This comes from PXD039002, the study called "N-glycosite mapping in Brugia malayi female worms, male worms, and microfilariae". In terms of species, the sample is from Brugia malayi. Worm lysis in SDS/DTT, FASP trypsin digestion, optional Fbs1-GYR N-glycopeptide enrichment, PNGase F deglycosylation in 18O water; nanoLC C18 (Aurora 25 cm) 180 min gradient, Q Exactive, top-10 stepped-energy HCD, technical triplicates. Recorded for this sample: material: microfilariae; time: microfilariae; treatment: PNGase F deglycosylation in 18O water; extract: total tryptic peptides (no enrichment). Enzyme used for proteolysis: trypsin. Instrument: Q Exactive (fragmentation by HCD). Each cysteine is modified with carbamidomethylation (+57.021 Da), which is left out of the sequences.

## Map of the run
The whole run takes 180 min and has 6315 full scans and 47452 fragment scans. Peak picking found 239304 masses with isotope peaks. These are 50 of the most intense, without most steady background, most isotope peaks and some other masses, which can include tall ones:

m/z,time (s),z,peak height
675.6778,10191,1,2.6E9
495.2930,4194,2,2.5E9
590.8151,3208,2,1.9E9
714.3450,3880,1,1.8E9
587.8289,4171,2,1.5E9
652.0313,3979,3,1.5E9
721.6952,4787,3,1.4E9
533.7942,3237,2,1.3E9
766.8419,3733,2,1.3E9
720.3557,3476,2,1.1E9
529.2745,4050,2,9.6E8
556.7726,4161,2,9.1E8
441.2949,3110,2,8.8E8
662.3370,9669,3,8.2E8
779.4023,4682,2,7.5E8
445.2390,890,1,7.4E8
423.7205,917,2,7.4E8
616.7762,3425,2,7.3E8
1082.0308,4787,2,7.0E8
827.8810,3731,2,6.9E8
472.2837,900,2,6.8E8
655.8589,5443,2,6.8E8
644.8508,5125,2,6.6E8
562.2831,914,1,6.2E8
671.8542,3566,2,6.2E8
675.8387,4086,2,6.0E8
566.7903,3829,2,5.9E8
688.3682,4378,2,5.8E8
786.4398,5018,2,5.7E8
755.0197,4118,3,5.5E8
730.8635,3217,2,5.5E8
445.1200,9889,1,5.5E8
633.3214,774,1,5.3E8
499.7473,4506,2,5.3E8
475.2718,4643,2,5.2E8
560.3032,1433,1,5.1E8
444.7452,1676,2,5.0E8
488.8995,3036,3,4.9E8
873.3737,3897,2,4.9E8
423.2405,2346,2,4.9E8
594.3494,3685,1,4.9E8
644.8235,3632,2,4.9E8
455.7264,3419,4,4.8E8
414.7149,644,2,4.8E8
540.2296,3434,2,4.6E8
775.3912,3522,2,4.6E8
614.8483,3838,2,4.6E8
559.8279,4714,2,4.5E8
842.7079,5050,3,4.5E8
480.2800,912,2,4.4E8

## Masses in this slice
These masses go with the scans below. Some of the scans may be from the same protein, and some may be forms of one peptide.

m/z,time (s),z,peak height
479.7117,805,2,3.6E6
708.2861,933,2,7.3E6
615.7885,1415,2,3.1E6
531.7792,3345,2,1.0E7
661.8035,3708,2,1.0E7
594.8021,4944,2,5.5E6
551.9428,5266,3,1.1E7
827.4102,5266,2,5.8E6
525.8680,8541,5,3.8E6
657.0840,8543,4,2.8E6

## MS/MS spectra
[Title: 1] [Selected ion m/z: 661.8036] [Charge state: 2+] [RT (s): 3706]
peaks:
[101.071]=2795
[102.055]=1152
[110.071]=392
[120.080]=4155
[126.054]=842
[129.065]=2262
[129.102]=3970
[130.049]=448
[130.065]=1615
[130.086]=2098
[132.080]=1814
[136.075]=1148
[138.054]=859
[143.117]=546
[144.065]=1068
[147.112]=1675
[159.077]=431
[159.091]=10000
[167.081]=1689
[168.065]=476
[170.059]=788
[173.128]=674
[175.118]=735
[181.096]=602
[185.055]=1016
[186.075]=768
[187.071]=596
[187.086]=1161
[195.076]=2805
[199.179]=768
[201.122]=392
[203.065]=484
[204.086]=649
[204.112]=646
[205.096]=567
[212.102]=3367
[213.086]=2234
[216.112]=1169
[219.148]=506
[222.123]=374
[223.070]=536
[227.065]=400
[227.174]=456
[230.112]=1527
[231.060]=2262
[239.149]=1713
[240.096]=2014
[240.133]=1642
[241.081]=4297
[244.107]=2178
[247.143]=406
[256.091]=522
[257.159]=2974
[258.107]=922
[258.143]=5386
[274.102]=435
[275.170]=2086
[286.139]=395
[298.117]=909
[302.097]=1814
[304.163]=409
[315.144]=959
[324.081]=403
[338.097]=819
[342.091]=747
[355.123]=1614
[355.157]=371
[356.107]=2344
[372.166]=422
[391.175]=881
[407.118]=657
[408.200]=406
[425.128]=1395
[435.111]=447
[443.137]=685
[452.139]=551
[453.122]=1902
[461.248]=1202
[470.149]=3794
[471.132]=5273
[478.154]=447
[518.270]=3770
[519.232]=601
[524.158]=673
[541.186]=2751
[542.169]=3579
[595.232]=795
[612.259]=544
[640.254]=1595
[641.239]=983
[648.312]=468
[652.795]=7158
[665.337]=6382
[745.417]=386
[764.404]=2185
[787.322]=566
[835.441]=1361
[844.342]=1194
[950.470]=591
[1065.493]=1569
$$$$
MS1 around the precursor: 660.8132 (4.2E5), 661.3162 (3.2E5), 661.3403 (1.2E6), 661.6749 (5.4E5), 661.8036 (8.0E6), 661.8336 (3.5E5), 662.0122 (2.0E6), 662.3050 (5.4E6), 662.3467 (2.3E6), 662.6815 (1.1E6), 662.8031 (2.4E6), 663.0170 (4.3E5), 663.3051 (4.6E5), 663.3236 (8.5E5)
Peak assignments:
147.11,y1
275.17,y2
461.25,y3
518.27,y4
665.34,y5
764.40,y6
835.44,y7
950.47,y8
1065.49,y9
258.11,b2
129.10,y1-H2O
130.09,y1-NH3
257.16,y2-H2O
258.14,y2-NH3
648.31,y5-NH3
240.10,b2-H2O
241.08,b2-NH3
355.12,b3-H2O
356.11,b3-NH3
470.15,b4-H2O
471.13,b4-NH3
541.19,b5-H2O
542.17,b5-NH3
640.25,b6-H2O
641.24,b6-NH3
787.32,b7-H2O
844.34,b8-H2O
101.07,a1
230.11,a2
652.80,p-H2O 2+
159.08,int. DA-CO
187.07,int. DA
203.07,int. DD-CO
205.10,int. FG
216.11,int. GW-CO
219.15,int. VF-CO
231.06,int. DD
244.11,int. GW
247.14,int. VF
286.14,int. DAV
302.10,int. DDA
304.16,int. VFG
315.14,int. WQ
372.17,int. GWQ
391.18,int. FGW
519.23,int. FGWQ
102.06,imm. E
120.08,imm. F
159.09,imm. W
Plausible peptides:
  QEDDAVFGWQK - high, 99%
Protein: Bm9249 (Bm9249, A0A0H5SI32)

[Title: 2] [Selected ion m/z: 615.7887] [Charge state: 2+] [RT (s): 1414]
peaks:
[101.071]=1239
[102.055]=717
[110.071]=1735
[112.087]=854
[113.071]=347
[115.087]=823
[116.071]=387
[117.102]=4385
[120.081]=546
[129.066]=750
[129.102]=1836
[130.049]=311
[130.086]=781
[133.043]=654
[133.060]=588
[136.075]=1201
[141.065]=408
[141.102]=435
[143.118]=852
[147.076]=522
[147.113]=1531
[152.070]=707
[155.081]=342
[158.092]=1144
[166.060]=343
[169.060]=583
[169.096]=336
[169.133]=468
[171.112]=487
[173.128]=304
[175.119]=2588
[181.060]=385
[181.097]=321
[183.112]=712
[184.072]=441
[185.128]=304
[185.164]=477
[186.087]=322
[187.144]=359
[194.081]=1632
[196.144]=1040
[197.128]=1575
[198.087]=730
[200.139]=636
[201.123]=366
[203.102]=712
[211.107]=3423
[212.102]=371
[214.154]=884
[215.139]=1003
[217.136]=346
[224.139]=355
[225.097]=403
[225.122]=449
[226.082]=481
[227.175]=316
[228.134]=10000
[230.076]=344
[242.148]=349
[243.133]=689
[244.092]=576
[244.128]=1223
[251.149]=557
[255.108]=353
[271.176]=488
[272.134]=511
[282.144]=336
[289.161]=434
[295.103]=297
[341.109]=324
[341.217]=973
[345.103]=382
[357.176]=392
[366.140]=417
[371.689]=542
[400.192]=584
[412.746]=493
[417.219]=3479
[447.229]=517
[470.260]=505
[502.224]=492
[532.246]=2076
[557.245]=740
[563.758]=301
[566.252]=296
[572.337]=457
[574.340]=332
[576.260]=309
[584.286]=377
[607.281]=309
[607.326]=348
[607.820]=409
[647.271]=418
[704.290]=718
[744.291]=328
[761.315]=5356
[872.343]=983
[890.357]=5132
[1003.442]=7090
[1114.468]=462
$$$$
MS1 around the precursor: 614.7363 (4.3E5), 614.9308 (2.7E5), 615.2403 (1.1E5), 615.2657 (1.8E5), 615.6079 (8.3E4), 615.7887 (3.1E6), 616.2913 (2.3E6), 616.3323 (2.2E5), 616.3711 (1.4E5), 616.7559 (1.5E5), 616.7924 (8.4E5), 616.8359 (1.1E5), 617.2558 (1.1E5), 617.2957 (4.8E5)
Peak assignments:
175.12,y1
289.16,y2
417.22,y3
532.25,y4
647.27,y5
704.29,y6
761.32,y7
890.36,y8
1003.44,y9
502.22,y9 2+
566.25,y10 2+
228.13,b2
341.22,b3
470.26,b4
158.09,y1-NH3
272.13,y2-NH3
400.19,y3-NH3
744.29,y7-NH3
872.34,y8-H2O
1114.47,y10-NH3
557.25,y10-H2O 2+
211.11,b2-NH3
200.14,a2
214.15,int. QI-CO
215.14,int. IE-CO
225.12,int. IE-H2O
230.08,int. GGD
242.15,int. QI
243.13,int. IE
244.09,int. DQ
345.10,int. GGDD
357.18,int. IEGG
101.07,imm. Q
102.06,imm. E
112.09,imm. R-NH3
Plausible peptides:
  VQIEGGDDQNR - high, 99%
Protein: Bm9249 (Bm9249, A0A0H5SI32)

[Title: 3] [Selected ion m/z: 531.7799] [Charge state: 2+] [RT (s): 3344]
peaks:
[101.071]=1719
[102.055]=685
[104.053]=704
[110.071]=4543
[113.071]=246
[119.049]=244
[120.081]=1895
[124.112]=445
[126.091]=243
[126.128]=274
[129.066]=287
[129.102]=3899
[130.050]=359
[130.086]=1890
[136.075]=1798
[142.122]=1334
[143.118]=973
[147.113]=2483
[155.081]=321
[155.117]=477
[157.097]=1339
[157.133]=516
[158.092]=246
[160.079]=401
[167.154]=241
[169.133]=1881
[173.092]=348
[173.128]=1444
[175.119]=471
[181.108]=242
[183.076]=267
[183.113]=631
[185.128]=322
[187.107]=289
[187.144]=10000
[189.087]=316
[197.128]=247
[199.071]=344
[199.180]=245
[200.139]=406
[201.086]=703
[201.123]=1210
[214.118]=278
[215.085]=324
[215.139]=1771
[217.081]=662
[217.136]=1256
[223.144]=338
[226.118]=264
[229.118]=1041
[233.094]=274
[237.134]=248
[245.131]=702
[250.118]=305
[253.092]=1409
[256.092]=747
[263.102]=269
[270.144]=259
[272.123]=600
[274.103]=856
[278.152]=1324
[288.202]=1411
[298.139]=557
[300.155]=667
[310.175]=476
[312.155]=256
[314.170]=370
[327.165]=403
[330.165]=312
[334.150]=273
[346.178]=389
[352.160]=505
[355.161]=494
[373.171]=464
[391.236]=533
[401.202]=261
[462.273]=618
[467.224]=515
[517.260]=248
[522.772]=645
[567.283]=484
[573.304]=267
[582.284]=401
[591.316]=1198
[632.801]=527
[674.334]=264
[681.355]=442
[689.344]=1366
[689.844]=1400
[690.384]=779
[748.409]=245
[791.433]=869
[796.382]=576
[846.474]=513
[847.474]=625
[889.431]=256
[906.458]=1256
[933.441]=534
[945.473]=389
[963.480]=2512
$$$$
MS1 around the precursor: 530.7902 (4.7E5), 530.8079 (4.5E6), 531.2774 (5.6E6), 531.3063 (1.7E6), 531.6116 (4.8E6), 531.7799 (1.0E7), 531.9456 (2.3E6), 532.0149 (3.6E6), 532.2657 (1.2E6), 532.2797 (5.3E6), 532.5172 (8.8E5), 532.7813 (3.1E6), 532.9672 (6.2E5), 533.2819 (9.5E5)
Peak assignments:
147.11,y1
278.15,y2
391.24,y3
462.27,y4
591.32,y5
690.38,y6
791.43,y7
906.46,y8
963.48,y9
157.10,b2
272.12,b3
373.17,b4
130.09,y1-NH3
573.30,y5-H2O
889.43,y8-NH3
945.47,y9-H2O
355.16,b4-H2O
129.10,a2
522.77,p-H2O 2+
256.09,int. GDT-H2O
274.10,int. GDT
300.16,int. VEA
312.16,int. TVE-H2O
314.17,int. EAL
330.17,int. TVE
401.20,int. TVEA
102.06,imm. E
104.05,imm. M
Plausible peptides:
  VGDTVEALMK - high, 99%
Protein: Bm9249 (Bm9249, A0A0H5SI32)
Probable second peptide in the scan: TIIMTVHDVGTNYK [z=3] - b2 215.14, y2 310.18, y5 582.28, y6 681.36, y7 796.38, y8 933.44

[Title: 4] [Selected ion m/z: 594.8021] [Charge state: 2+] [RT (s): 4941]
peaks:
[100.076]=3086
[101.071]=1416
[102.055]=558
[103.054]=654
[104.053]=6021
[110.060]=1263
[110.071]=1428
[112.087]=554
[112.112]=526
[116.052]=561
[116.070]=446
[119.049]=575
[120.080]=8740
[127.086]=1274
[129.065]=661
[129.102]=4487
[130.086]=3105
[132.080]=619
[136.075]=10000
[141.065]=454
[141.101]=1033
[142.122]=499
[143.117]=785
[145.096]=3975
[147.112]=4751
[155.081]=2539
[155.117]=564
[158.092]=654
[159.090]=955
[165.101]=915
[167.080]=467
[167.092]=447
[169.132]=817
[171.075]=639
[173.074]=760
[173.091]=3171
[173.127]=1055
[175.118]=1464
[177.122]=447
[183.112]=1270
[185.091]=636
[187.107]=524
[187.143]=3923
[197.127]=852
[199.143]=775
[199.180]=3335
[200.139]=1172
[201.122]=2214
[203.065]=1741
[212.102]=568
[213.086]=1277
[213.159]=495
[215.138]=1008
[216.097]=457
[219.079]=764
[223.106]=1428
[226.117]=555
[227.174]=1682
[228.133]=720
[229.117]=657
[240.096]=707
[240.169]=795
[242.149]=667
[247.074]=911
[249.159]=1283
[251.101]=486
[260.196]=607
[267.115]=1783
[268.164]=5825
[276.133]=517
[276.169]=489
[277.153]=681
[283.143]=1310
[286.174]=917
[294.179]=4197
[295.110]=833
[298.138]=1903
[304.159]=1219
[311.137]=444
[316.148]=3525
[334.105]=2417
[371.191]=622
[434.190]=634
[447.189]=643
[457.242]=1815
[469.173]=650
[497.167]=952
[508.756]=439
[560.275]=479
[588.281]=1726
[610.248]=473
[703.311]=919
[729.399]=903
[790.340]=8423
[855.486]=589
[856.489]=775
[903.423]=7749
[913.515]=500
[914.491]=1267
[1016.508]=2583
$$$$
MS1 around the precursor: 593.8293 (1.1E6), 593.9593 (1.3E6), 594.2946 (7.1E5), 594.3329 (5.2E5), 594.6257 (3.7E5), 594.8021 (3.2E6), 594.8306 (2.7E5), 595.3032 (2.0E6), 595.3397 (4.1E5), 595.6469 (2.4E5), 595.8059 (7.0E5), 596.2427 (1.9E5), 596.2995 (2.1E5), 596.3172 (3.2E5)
Peak assignments:
147.11,y1
294.18,y2
457.24,y3
588.28,y4
703.31,y5
790.34,y6
903.42,y7
1016.51,y8
508.76,y8 2+
173.09,b2
286.17,b3
129.10,y1-H2O
130.09,y1-NH3
276.17,y2-H2O
277.15,y2-NH3
155.08,b2-H2O
268.16,b3-H2O
145.10,a2
173.13,int. LS-CO
183.11,int. LS-H2O
187.14,int. TI-CO
197.13,int. TI-H2O
199.18,int. IL-CO
201.12,int. LS
203.07,int. SD
215.14,int. TI
219.08,int. DM-CO
227.17,int. IL
247.07,int. DM
267.12,int. MY-CO
283.14,int. YF-CO
295.11,int. MY
298.14,int. LSD-H2O
311.14,int. YF
316.15,int. LSD
334.11,int. SDM
447.19,int. LSDM
497.17,int. SDMY
104.05,imm. M
120.08,imm. F
136.08,imm. Y
Plausible peptides:
  ATILSDMYFK - high, 99%
Protein: Bm9249 (Bm9249, A0A0H5SI32)

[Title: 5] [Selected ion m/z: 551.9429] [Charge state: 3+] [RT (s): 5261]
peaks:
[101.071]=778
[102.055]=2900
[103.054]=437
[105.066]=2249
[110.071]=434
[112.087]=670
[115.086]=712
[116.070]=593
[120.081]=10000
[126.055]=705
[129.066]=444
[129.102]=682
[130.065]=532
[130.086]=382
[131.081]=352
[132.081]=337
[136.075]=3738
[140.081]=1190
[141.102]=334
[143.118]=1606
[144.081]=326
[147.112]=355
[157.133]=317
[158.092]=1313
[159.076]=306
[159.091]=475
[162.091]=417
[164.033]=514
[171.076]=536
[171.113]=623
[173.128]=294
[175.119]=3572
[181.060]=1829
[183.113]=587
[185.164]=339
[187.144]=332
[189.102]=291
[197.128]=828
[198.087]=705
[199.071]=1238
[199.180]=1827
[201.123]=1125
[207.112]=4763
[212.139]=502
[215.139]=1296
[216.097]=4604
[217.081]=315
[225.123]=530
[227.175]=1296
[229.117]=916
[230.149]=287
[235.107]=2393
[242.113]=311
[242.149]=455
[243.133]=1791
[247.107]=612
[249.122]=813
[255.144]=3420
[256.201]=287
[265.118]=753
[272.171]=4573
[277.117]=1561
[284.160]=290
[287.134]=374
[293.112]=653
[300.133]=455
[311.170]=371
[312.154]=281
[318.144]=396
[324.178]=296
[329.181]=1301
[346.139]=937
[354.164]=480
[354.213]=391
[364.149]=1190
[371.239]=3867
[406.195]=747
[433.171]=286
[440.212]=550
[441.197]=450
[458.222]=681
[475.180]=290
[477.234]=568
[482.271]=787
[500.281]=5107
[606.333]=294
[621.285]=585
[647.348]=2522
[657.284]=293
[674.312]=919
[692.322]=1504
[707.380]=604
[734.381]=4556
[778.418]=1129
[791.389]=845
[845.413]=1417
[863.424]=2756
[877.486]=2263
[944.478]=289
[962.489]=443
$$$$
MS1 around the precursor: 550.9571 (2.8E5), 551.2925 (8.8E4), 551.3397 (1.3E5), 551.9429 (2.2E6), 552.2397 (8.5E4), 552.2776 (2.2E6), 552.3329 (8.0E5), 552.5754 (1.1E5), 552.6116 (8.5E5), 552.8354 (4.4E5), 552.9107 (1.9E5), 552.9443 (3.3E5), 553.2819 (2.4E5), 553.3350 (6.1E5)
Peak assignments:
175.12,y1
272.17,y2
371.24,y3
500.28,y4
647.35,y5
324.18,y5 2+
734.38,y6
863.42,y7
962.49,y8
216.10,b2
329.18,b3
458.22,b4
621.29,b5
692.32,b6
791.39,b7
158.09,y1-NH3
255.14,y2-NH3
354.21,y3-NH3
482.27,y4-H2O
845.41,y7-H2O
944.48,y8-H2O
198.09,b2-H2O
199.07,b2-NH3
311.17,b3-H2O
312.15,b3-NH3
440.21,b4-H2O
441.20,b4-NH3
674.31,b6-H2O
143.12,int. AV-CO
171.11,int. AV
197.13,int. VP
201.12,int. VE-CO
207.11,int. YA-CO
215.14,int. LE-CO
217.08,int. ES
225.12,int. LE-H2O
229.12,int. VE
235.11,int. YA
242.15,int. QL
243.13,int. LE
249.12,int. FE-CO
265.12,int. EY-CO
277.12,int. FE
293.11,int. EY
346.14,int. EYA-H2O
364.15,int. EYA
406.20,int. LEY
477.23,int. LEYA
101.07,imm. Q
102.06,imm. E
112.09,imm. R-NH3
120.08,imm. F
136.08,imm. Y
Plausible peptides:
  SQLEYAVESFEVPR - high, 99%
Protein: Bm9249 (Bm9249, A0A0H5SI32)

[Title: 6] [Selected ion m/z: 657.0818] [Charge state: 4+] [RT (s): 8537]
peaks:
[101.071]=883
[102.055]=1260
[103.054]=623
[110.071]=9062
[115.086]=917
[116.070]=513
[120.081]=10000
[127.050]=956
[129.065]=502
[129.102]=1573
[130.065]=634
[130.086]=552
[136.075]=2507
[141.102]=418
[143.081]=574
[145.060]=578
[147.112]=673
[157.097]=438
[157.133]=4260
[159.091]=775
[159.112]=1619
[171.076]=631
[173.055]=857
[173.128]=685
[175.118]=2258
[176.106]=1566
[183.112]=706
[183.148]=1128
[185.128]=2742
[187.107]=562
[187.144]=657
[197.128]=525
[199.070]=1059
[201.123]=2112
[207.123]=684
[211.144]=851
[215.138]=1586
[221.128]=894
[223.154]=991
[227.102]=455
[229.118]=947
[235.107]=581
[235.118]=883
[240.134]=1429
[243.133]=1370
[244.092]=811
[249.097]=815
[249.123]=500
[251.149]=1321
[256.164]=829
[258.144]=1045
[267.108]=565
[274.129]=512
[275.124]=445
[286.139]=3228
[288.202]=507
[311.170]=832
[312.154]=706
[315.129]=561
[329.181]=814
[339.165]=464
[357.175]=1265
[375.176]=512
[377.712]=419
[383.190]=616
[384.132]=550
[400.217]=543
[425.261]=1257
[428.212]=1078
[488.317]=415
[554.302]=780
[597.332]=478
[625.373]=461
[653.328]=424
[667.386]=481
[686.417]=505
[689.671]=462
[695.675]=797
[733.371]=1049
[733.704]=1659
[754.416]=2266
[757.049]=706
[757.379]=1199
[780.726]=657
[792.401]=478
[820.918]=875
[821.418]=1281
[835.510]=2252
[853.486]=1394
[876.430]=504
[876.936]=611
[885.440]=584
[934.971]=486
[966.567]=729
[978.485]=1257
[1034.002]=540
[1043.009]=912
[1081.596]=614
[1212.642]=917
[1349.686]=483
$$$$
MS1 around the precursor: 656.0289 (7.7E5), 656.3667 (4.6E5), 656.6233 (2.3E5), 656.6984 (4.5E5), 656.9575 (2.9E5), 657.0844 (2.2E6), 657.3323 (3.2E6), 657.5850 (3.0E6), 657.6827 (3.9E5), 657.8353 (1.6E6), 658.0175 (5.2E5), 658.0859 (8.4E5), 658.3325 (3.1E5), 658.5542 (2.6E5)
Peak assignments:
175.12,y1
288.20,y2
425.26,y3
554.30,y4
667.39,y5
754.42,y6
377.71,y6 2+
853.49,y7
966.57,y8
1081.60,y9
1212.64,y10
1349.69,y11
792.40,y13 2+
820.92,y14 2+
885.44,y15 2+
934.97,y16 2+
978.49,y17 2+
1043.01,y18 2+
695.68,y18 3+
733.37,y19 3+
757.05,y20 3+
780.73,y21 3+
173.06,b2
286.14,b3
357.18,b4
428.21,b5
876.43,y15-H2O 2+
1034.00,y18-H2O 2+
339.17,b4-H2O
145.06,a2
258.14,a3
329.18,a4
400.22,a5
256.16,int. LAA
383.19,int. VEGP
384.13,int. HMD
102.06,imm. E
110.07,imm. H
733.70,y19 3+ 13C
757.38,y20 3+ 13C
821.42,y14 2+ 13C
876.94,y15-H2O 2+ 13C
Plausible peptides:
  GDLAAIESVEGPHHMDIVSLEHIR - high, 99%
Protein: Bm9249 (Bm9249, A0A0H5SI32)

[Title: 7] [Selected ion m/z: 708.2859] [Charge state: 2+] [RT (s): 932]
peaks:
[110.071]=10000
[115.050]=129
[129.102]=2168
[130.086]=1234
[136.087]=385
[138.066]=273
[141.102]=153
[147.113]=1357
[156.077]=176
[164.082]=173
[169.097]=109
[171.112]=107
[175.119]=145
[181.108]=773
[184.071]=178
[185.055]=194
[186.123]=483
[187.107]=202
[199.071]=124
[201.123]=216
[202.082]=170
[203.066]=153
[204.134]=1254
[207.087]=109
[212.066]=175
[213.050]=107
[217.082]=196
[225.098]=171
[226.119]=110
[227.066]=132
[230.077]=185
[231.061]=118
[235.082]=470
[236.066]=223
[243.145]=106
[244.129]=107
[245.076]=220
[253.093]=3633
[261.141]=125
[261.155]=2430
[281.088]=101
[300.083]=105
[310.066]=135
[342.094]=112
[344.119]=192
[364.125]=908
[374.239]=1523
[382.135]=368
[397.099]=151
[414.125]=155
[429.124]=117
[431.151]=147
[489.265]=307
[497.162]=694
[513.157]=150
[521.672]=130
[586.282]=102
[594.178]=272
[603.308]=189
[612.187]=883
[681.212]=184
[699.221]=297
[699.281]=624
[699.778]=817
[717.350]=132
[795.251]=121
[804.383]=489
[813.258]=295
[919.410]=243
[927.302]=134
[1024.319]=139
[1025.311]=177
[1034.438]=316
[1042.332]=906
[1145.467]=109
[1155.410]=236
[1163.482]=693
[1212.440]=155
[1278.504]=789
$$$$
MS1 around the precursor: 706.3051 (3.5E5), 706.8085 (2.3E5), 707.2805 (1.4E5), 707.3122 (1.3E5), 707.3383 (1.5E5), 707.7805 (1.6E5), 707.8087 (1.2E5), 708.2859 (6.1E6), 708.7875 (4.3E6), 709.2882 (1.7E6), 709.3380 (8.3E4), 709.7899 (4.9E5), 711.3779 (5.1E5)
Peak assignments: none made
Plausible peptides: unknown

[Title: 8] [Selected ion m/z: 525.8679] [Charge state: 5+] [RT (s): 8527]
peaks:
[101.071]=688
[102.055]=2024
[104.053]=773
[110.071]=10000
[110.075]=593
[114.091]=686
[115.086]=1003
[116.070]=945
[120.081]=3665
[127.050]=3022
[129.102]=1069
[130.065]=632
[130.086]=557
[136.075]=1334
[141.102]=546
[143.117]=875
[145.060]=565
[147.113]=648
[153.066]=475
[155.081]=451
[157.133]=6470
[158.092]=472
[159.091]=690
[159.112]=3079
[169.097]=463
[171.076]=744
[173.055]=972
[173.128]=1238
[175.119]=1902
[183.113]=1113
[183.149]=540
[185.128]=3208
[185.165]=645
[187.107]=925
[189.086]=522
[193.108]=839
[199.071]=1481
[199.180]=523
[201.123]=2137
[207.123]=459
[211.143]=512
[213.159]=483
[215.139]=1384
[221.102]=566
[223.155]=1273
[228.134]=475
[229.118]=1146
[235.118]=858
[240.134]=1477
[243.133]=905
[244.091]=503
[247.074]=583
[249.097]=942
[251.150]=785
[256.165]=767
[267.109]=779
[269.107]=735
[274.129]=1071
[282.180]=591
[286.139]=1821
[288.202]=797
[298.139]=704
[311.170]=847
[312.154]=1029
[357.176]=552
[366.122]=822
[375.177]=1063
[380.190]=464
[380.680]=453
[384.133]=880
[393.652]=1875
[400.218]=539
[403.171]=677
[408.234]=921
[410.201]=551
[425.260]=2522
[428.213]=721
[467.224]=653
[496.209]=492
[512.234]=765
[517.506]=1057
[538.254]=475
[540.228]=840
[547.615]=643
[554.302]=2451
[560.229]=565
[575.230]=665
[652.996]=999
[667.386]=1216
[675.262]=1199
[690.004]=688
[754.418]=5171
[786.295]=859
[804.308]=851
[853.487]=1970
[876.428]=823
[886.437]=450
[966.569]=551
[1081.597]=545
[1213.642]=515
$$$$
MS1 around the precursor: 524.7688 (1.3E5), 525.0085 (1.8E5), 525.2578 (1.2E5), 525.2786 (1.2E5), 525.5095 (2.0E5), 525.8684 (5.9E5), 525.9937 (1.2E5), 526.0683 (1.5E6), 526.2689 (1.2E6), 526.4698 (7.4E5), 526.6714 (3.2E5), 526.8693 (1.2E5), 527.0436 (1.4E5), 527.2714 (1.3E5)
Same neutral mass as scan 6, at another charge and at about the same time. Shared peaks include scan 6's y2, y3, y4, y5, y6, y7, y8 and y9.
Peak assignments:
175.12,y1
288.20,y2
425.26,y3
554.30,y4
667.39,y5
754.42,y6
853.49,y7
966.57,y8
1081.60,y9
547.62,y14 3+
173.06,b2
286.14,b3
357.18,b4
428.21,b5
158.09,y1-NH3
408.23,y3-NH3
876.43,y15-H2O 2+
410.20,b5-H2O
145.06,a2
400.22,a5
256.17,int. LAA
380.19,int. LEH
384.13,int. HMD
467.22,int. SLEH
102.06,imm. E
104.05,imm. M
110.07,imm. H
Plausible peptides:
  GDLAAIESVEGPHHMDIVSLEHIR - high, 99%
Protein: Bm9249 (Bm9249, A0A0H5SI32)

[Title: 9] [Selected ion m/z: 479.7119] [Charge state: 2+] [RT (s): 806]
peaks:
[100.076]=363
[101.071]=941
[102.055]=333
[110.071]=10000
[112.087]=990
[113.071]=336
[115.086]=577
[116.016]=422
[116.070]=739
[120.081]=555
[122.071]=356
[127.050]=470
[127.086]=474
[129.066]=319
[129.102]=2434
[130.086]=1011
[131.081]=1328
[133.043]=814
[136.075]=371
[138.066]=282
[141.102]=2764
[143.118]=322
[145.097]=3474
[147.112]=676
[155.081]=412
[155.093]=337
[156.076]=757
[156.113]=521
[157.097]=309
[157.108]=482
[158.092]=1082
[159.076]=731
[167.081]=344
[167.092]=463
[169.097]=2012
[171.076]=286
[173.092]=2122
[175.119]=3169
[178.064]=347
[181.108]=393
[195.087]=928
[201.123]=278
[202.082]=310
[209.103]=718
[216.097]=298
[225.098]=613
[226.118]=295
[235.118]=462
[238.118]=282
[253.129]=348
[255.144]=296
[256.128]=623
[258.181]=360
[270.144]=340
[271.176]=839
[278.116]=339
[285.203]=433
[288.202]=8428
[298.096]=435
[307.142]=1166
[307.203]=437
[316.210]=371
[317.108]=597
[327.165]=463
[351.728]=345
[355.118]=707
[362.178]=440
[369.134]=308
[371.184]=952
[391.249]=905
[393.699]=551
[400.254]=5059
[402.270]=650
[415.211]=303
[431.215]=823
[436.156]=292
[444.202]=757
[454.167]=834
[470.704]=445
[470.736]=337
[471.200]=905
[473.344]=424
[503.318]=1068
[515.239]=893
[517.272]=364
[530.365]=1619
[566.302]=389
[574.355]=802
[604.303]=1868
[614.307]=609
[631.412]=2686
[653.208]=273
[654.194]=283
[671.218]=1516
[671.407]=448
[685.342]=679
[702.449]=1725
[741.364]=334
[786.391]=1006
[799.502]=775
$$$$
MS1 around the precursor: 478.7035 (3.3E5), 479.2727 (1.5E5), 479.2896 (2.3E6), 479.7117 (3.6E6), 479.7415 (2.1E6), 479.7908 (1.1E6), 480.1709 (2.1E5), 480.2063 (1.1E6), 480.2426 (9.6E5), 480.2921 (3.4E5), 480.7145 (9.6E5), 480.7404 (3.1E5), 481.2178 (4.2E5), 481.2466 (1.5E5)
Peak assignments:
175.12,y1
288.20,y2
517.27,y4
604.30,y5
741.36,y6
371.18,y6 2+
355.12,b3
671.22,b6
157.11,y1-H2O
158.09,y1-NH3
271.18,y2-NH3
362.18,y6-H2O 2+
653.21,b6-H2O
654.19,b6-NH3
133.04,a1
470.70,p-H2O 2+
471.20,p-NH3 2+
317.11,int. SND
454.17,int. HSND
110.07,imm. H
112.09,imm. R-NH3
Plausible peptides:
  CGHSNDLR - high, 98%
Protein: Ubiquitin-ribosomal protein eL40 fusion protein (bma-ubq-2, A0A1I9G0A2)

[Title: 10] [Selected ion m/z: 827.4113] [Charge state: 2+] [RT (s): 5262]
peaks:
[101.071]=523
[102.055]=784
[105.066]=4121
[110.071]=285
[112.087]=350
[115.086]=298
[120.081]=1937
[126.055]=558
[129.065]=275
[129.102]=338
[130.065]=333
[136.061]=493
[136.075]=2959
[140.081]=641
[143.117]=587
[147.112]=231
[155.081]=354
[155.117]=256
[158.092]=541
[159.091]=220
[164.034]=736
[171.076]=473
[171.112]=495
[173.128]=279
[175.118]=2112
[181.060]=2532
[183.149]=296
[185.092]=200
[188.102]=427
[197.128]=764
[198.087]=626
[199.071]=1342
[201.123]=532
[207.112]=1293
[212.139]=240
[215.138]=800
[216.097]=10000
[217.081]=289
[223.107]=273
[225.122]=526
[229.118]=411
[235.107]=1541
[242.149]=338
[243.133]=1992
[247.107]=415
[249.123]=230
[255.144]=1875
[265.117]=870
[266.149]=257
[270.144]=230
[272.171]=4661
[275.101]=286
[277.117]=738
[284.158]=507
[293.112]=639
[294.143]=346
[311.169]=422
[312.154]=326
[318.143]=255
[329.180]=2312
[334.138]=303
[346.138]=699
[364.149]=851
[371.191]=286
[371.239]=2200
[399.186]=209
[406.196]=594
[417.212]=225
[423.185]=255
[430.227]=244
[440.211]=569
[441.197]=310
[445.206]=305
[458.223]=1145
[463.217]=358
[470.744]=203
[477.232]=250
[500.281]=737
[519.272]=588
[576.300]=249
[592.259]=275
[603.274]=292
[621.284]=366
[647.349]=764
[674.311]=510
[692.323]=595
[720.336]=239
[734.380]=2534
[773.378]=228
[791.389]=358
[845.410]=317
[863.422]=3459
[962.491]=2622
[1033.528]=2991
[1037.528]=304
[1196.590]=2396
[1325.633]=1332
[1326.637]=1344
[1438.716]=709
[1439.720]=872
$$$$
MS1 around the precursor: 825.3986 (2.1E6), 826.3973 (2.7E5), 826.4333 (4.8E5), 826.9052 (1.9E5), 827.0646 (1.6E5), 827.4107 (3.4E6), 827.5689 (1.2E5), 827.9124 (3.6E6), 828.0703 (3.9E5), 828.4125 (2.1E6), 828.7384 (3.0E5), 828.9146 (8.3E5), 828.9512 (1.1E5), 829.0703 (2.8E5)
The same neutral mass as scan 5, at another charge and at about the same time. Recurring here: that scan's y1, y2, y3, y4, y5, y6, y7 and y8.
Peak assignments:
175.12,y1
272.17,y2
371.24,y3
500.28,y4
647.35,y5
734.38,y6
863.42,y7
962.49,y8
1033.53,y9
1196.59,y10
1325.63,y11
1438.72,y12
216.10,b2
329.18,b3
458.22,b4
621.28,b5
692.32,b6
791.39,b7
158.09,y1-NH3
255.14,y2-NH3
845.41,y7-H2O
198.09,b2-H2O
199.07,b2-NH3
311.17,b3-H2O
312.15,b3-NH3
440.21,b4-H2O
441.20,b4-NH3
603.27,b5-H2O
674.31,b6-H2O
773.38,b7-H2O
188.10,a2
430.23,a4
143.12,int. AV-CO
171.11,int. AV
197.13,int. VP
201.12,int. VE-CO
207.11,int. YA-CO
215.14,int. LE-CO
217.08,int. ES
225.12,int. LE-H2O
229.12,int. VE
235.11,int. YA
242.15,int. QL
243.13,int. LE
249.12,int. FE-CO
265.12,int. EY-CO
275.10,int. EY-H2O
277.12,int. FE
293.11,int. EY
346.14,int. EYA-H2O
364.15,int. EYA
371.19,int. QLE
406.20,int. LEY
463.22,int. EYAV
477.23,int. LEYA
101.07,imm. Q
102.06,imm. E
112.09,imm. R-NH3
120.08,imm. F
136.08,imm. Y
1326.64,y11 13C
1439.72,y12 13C
Plausible peptides:
  SQLEYAVESFEVPR - high, 99%
Protein: Bm9249 (Bm9249, A0A0H5SI32)

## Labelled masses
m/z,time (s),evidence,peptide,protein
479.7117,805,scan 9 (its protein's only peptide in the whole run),CGHSNDLR,bma-ubq-2 (rests on one peptide)
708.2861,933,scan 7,unassigned,-
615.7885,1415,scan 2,VQIEGGDDQNR,Bm9249 (A0A0H5SI32)
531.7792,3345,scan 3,VGDTVEALMK,Bm9249 (A0A0H5SI32)
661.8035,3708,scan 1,QEDDAVFGWQK,Bm9249 (A0A0H5SI32)
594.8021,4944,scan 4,ATILSDMYFK,Bm9249 (A0A0H5SI32)
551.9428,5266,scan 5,SQLEYAVESFEVPR,Bm9249 (A0A0H5SI32)
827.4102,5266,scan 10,SQLEYAVESFEVPR,Bm9249 (A0A0H5SI32)
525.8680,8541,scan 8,GDLAAIESVEGPHHMDIVSLEHIR,Bm9249 (A0A0H5SI32)
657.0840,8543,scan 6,GDLAAIESVEGPHHMDIVSLEHIR,Bm9249 (A0A0H5SI32)

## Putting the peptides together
- Scans 1, 2, 3, 4, 5, 6, 8 and 10: 6 peptides of Bm9249 (Bm9249, A0A0H5SI32). These scans cover residues 57-77, 85-108, 177-186, 278-291 and 317-327 of its 487 residues.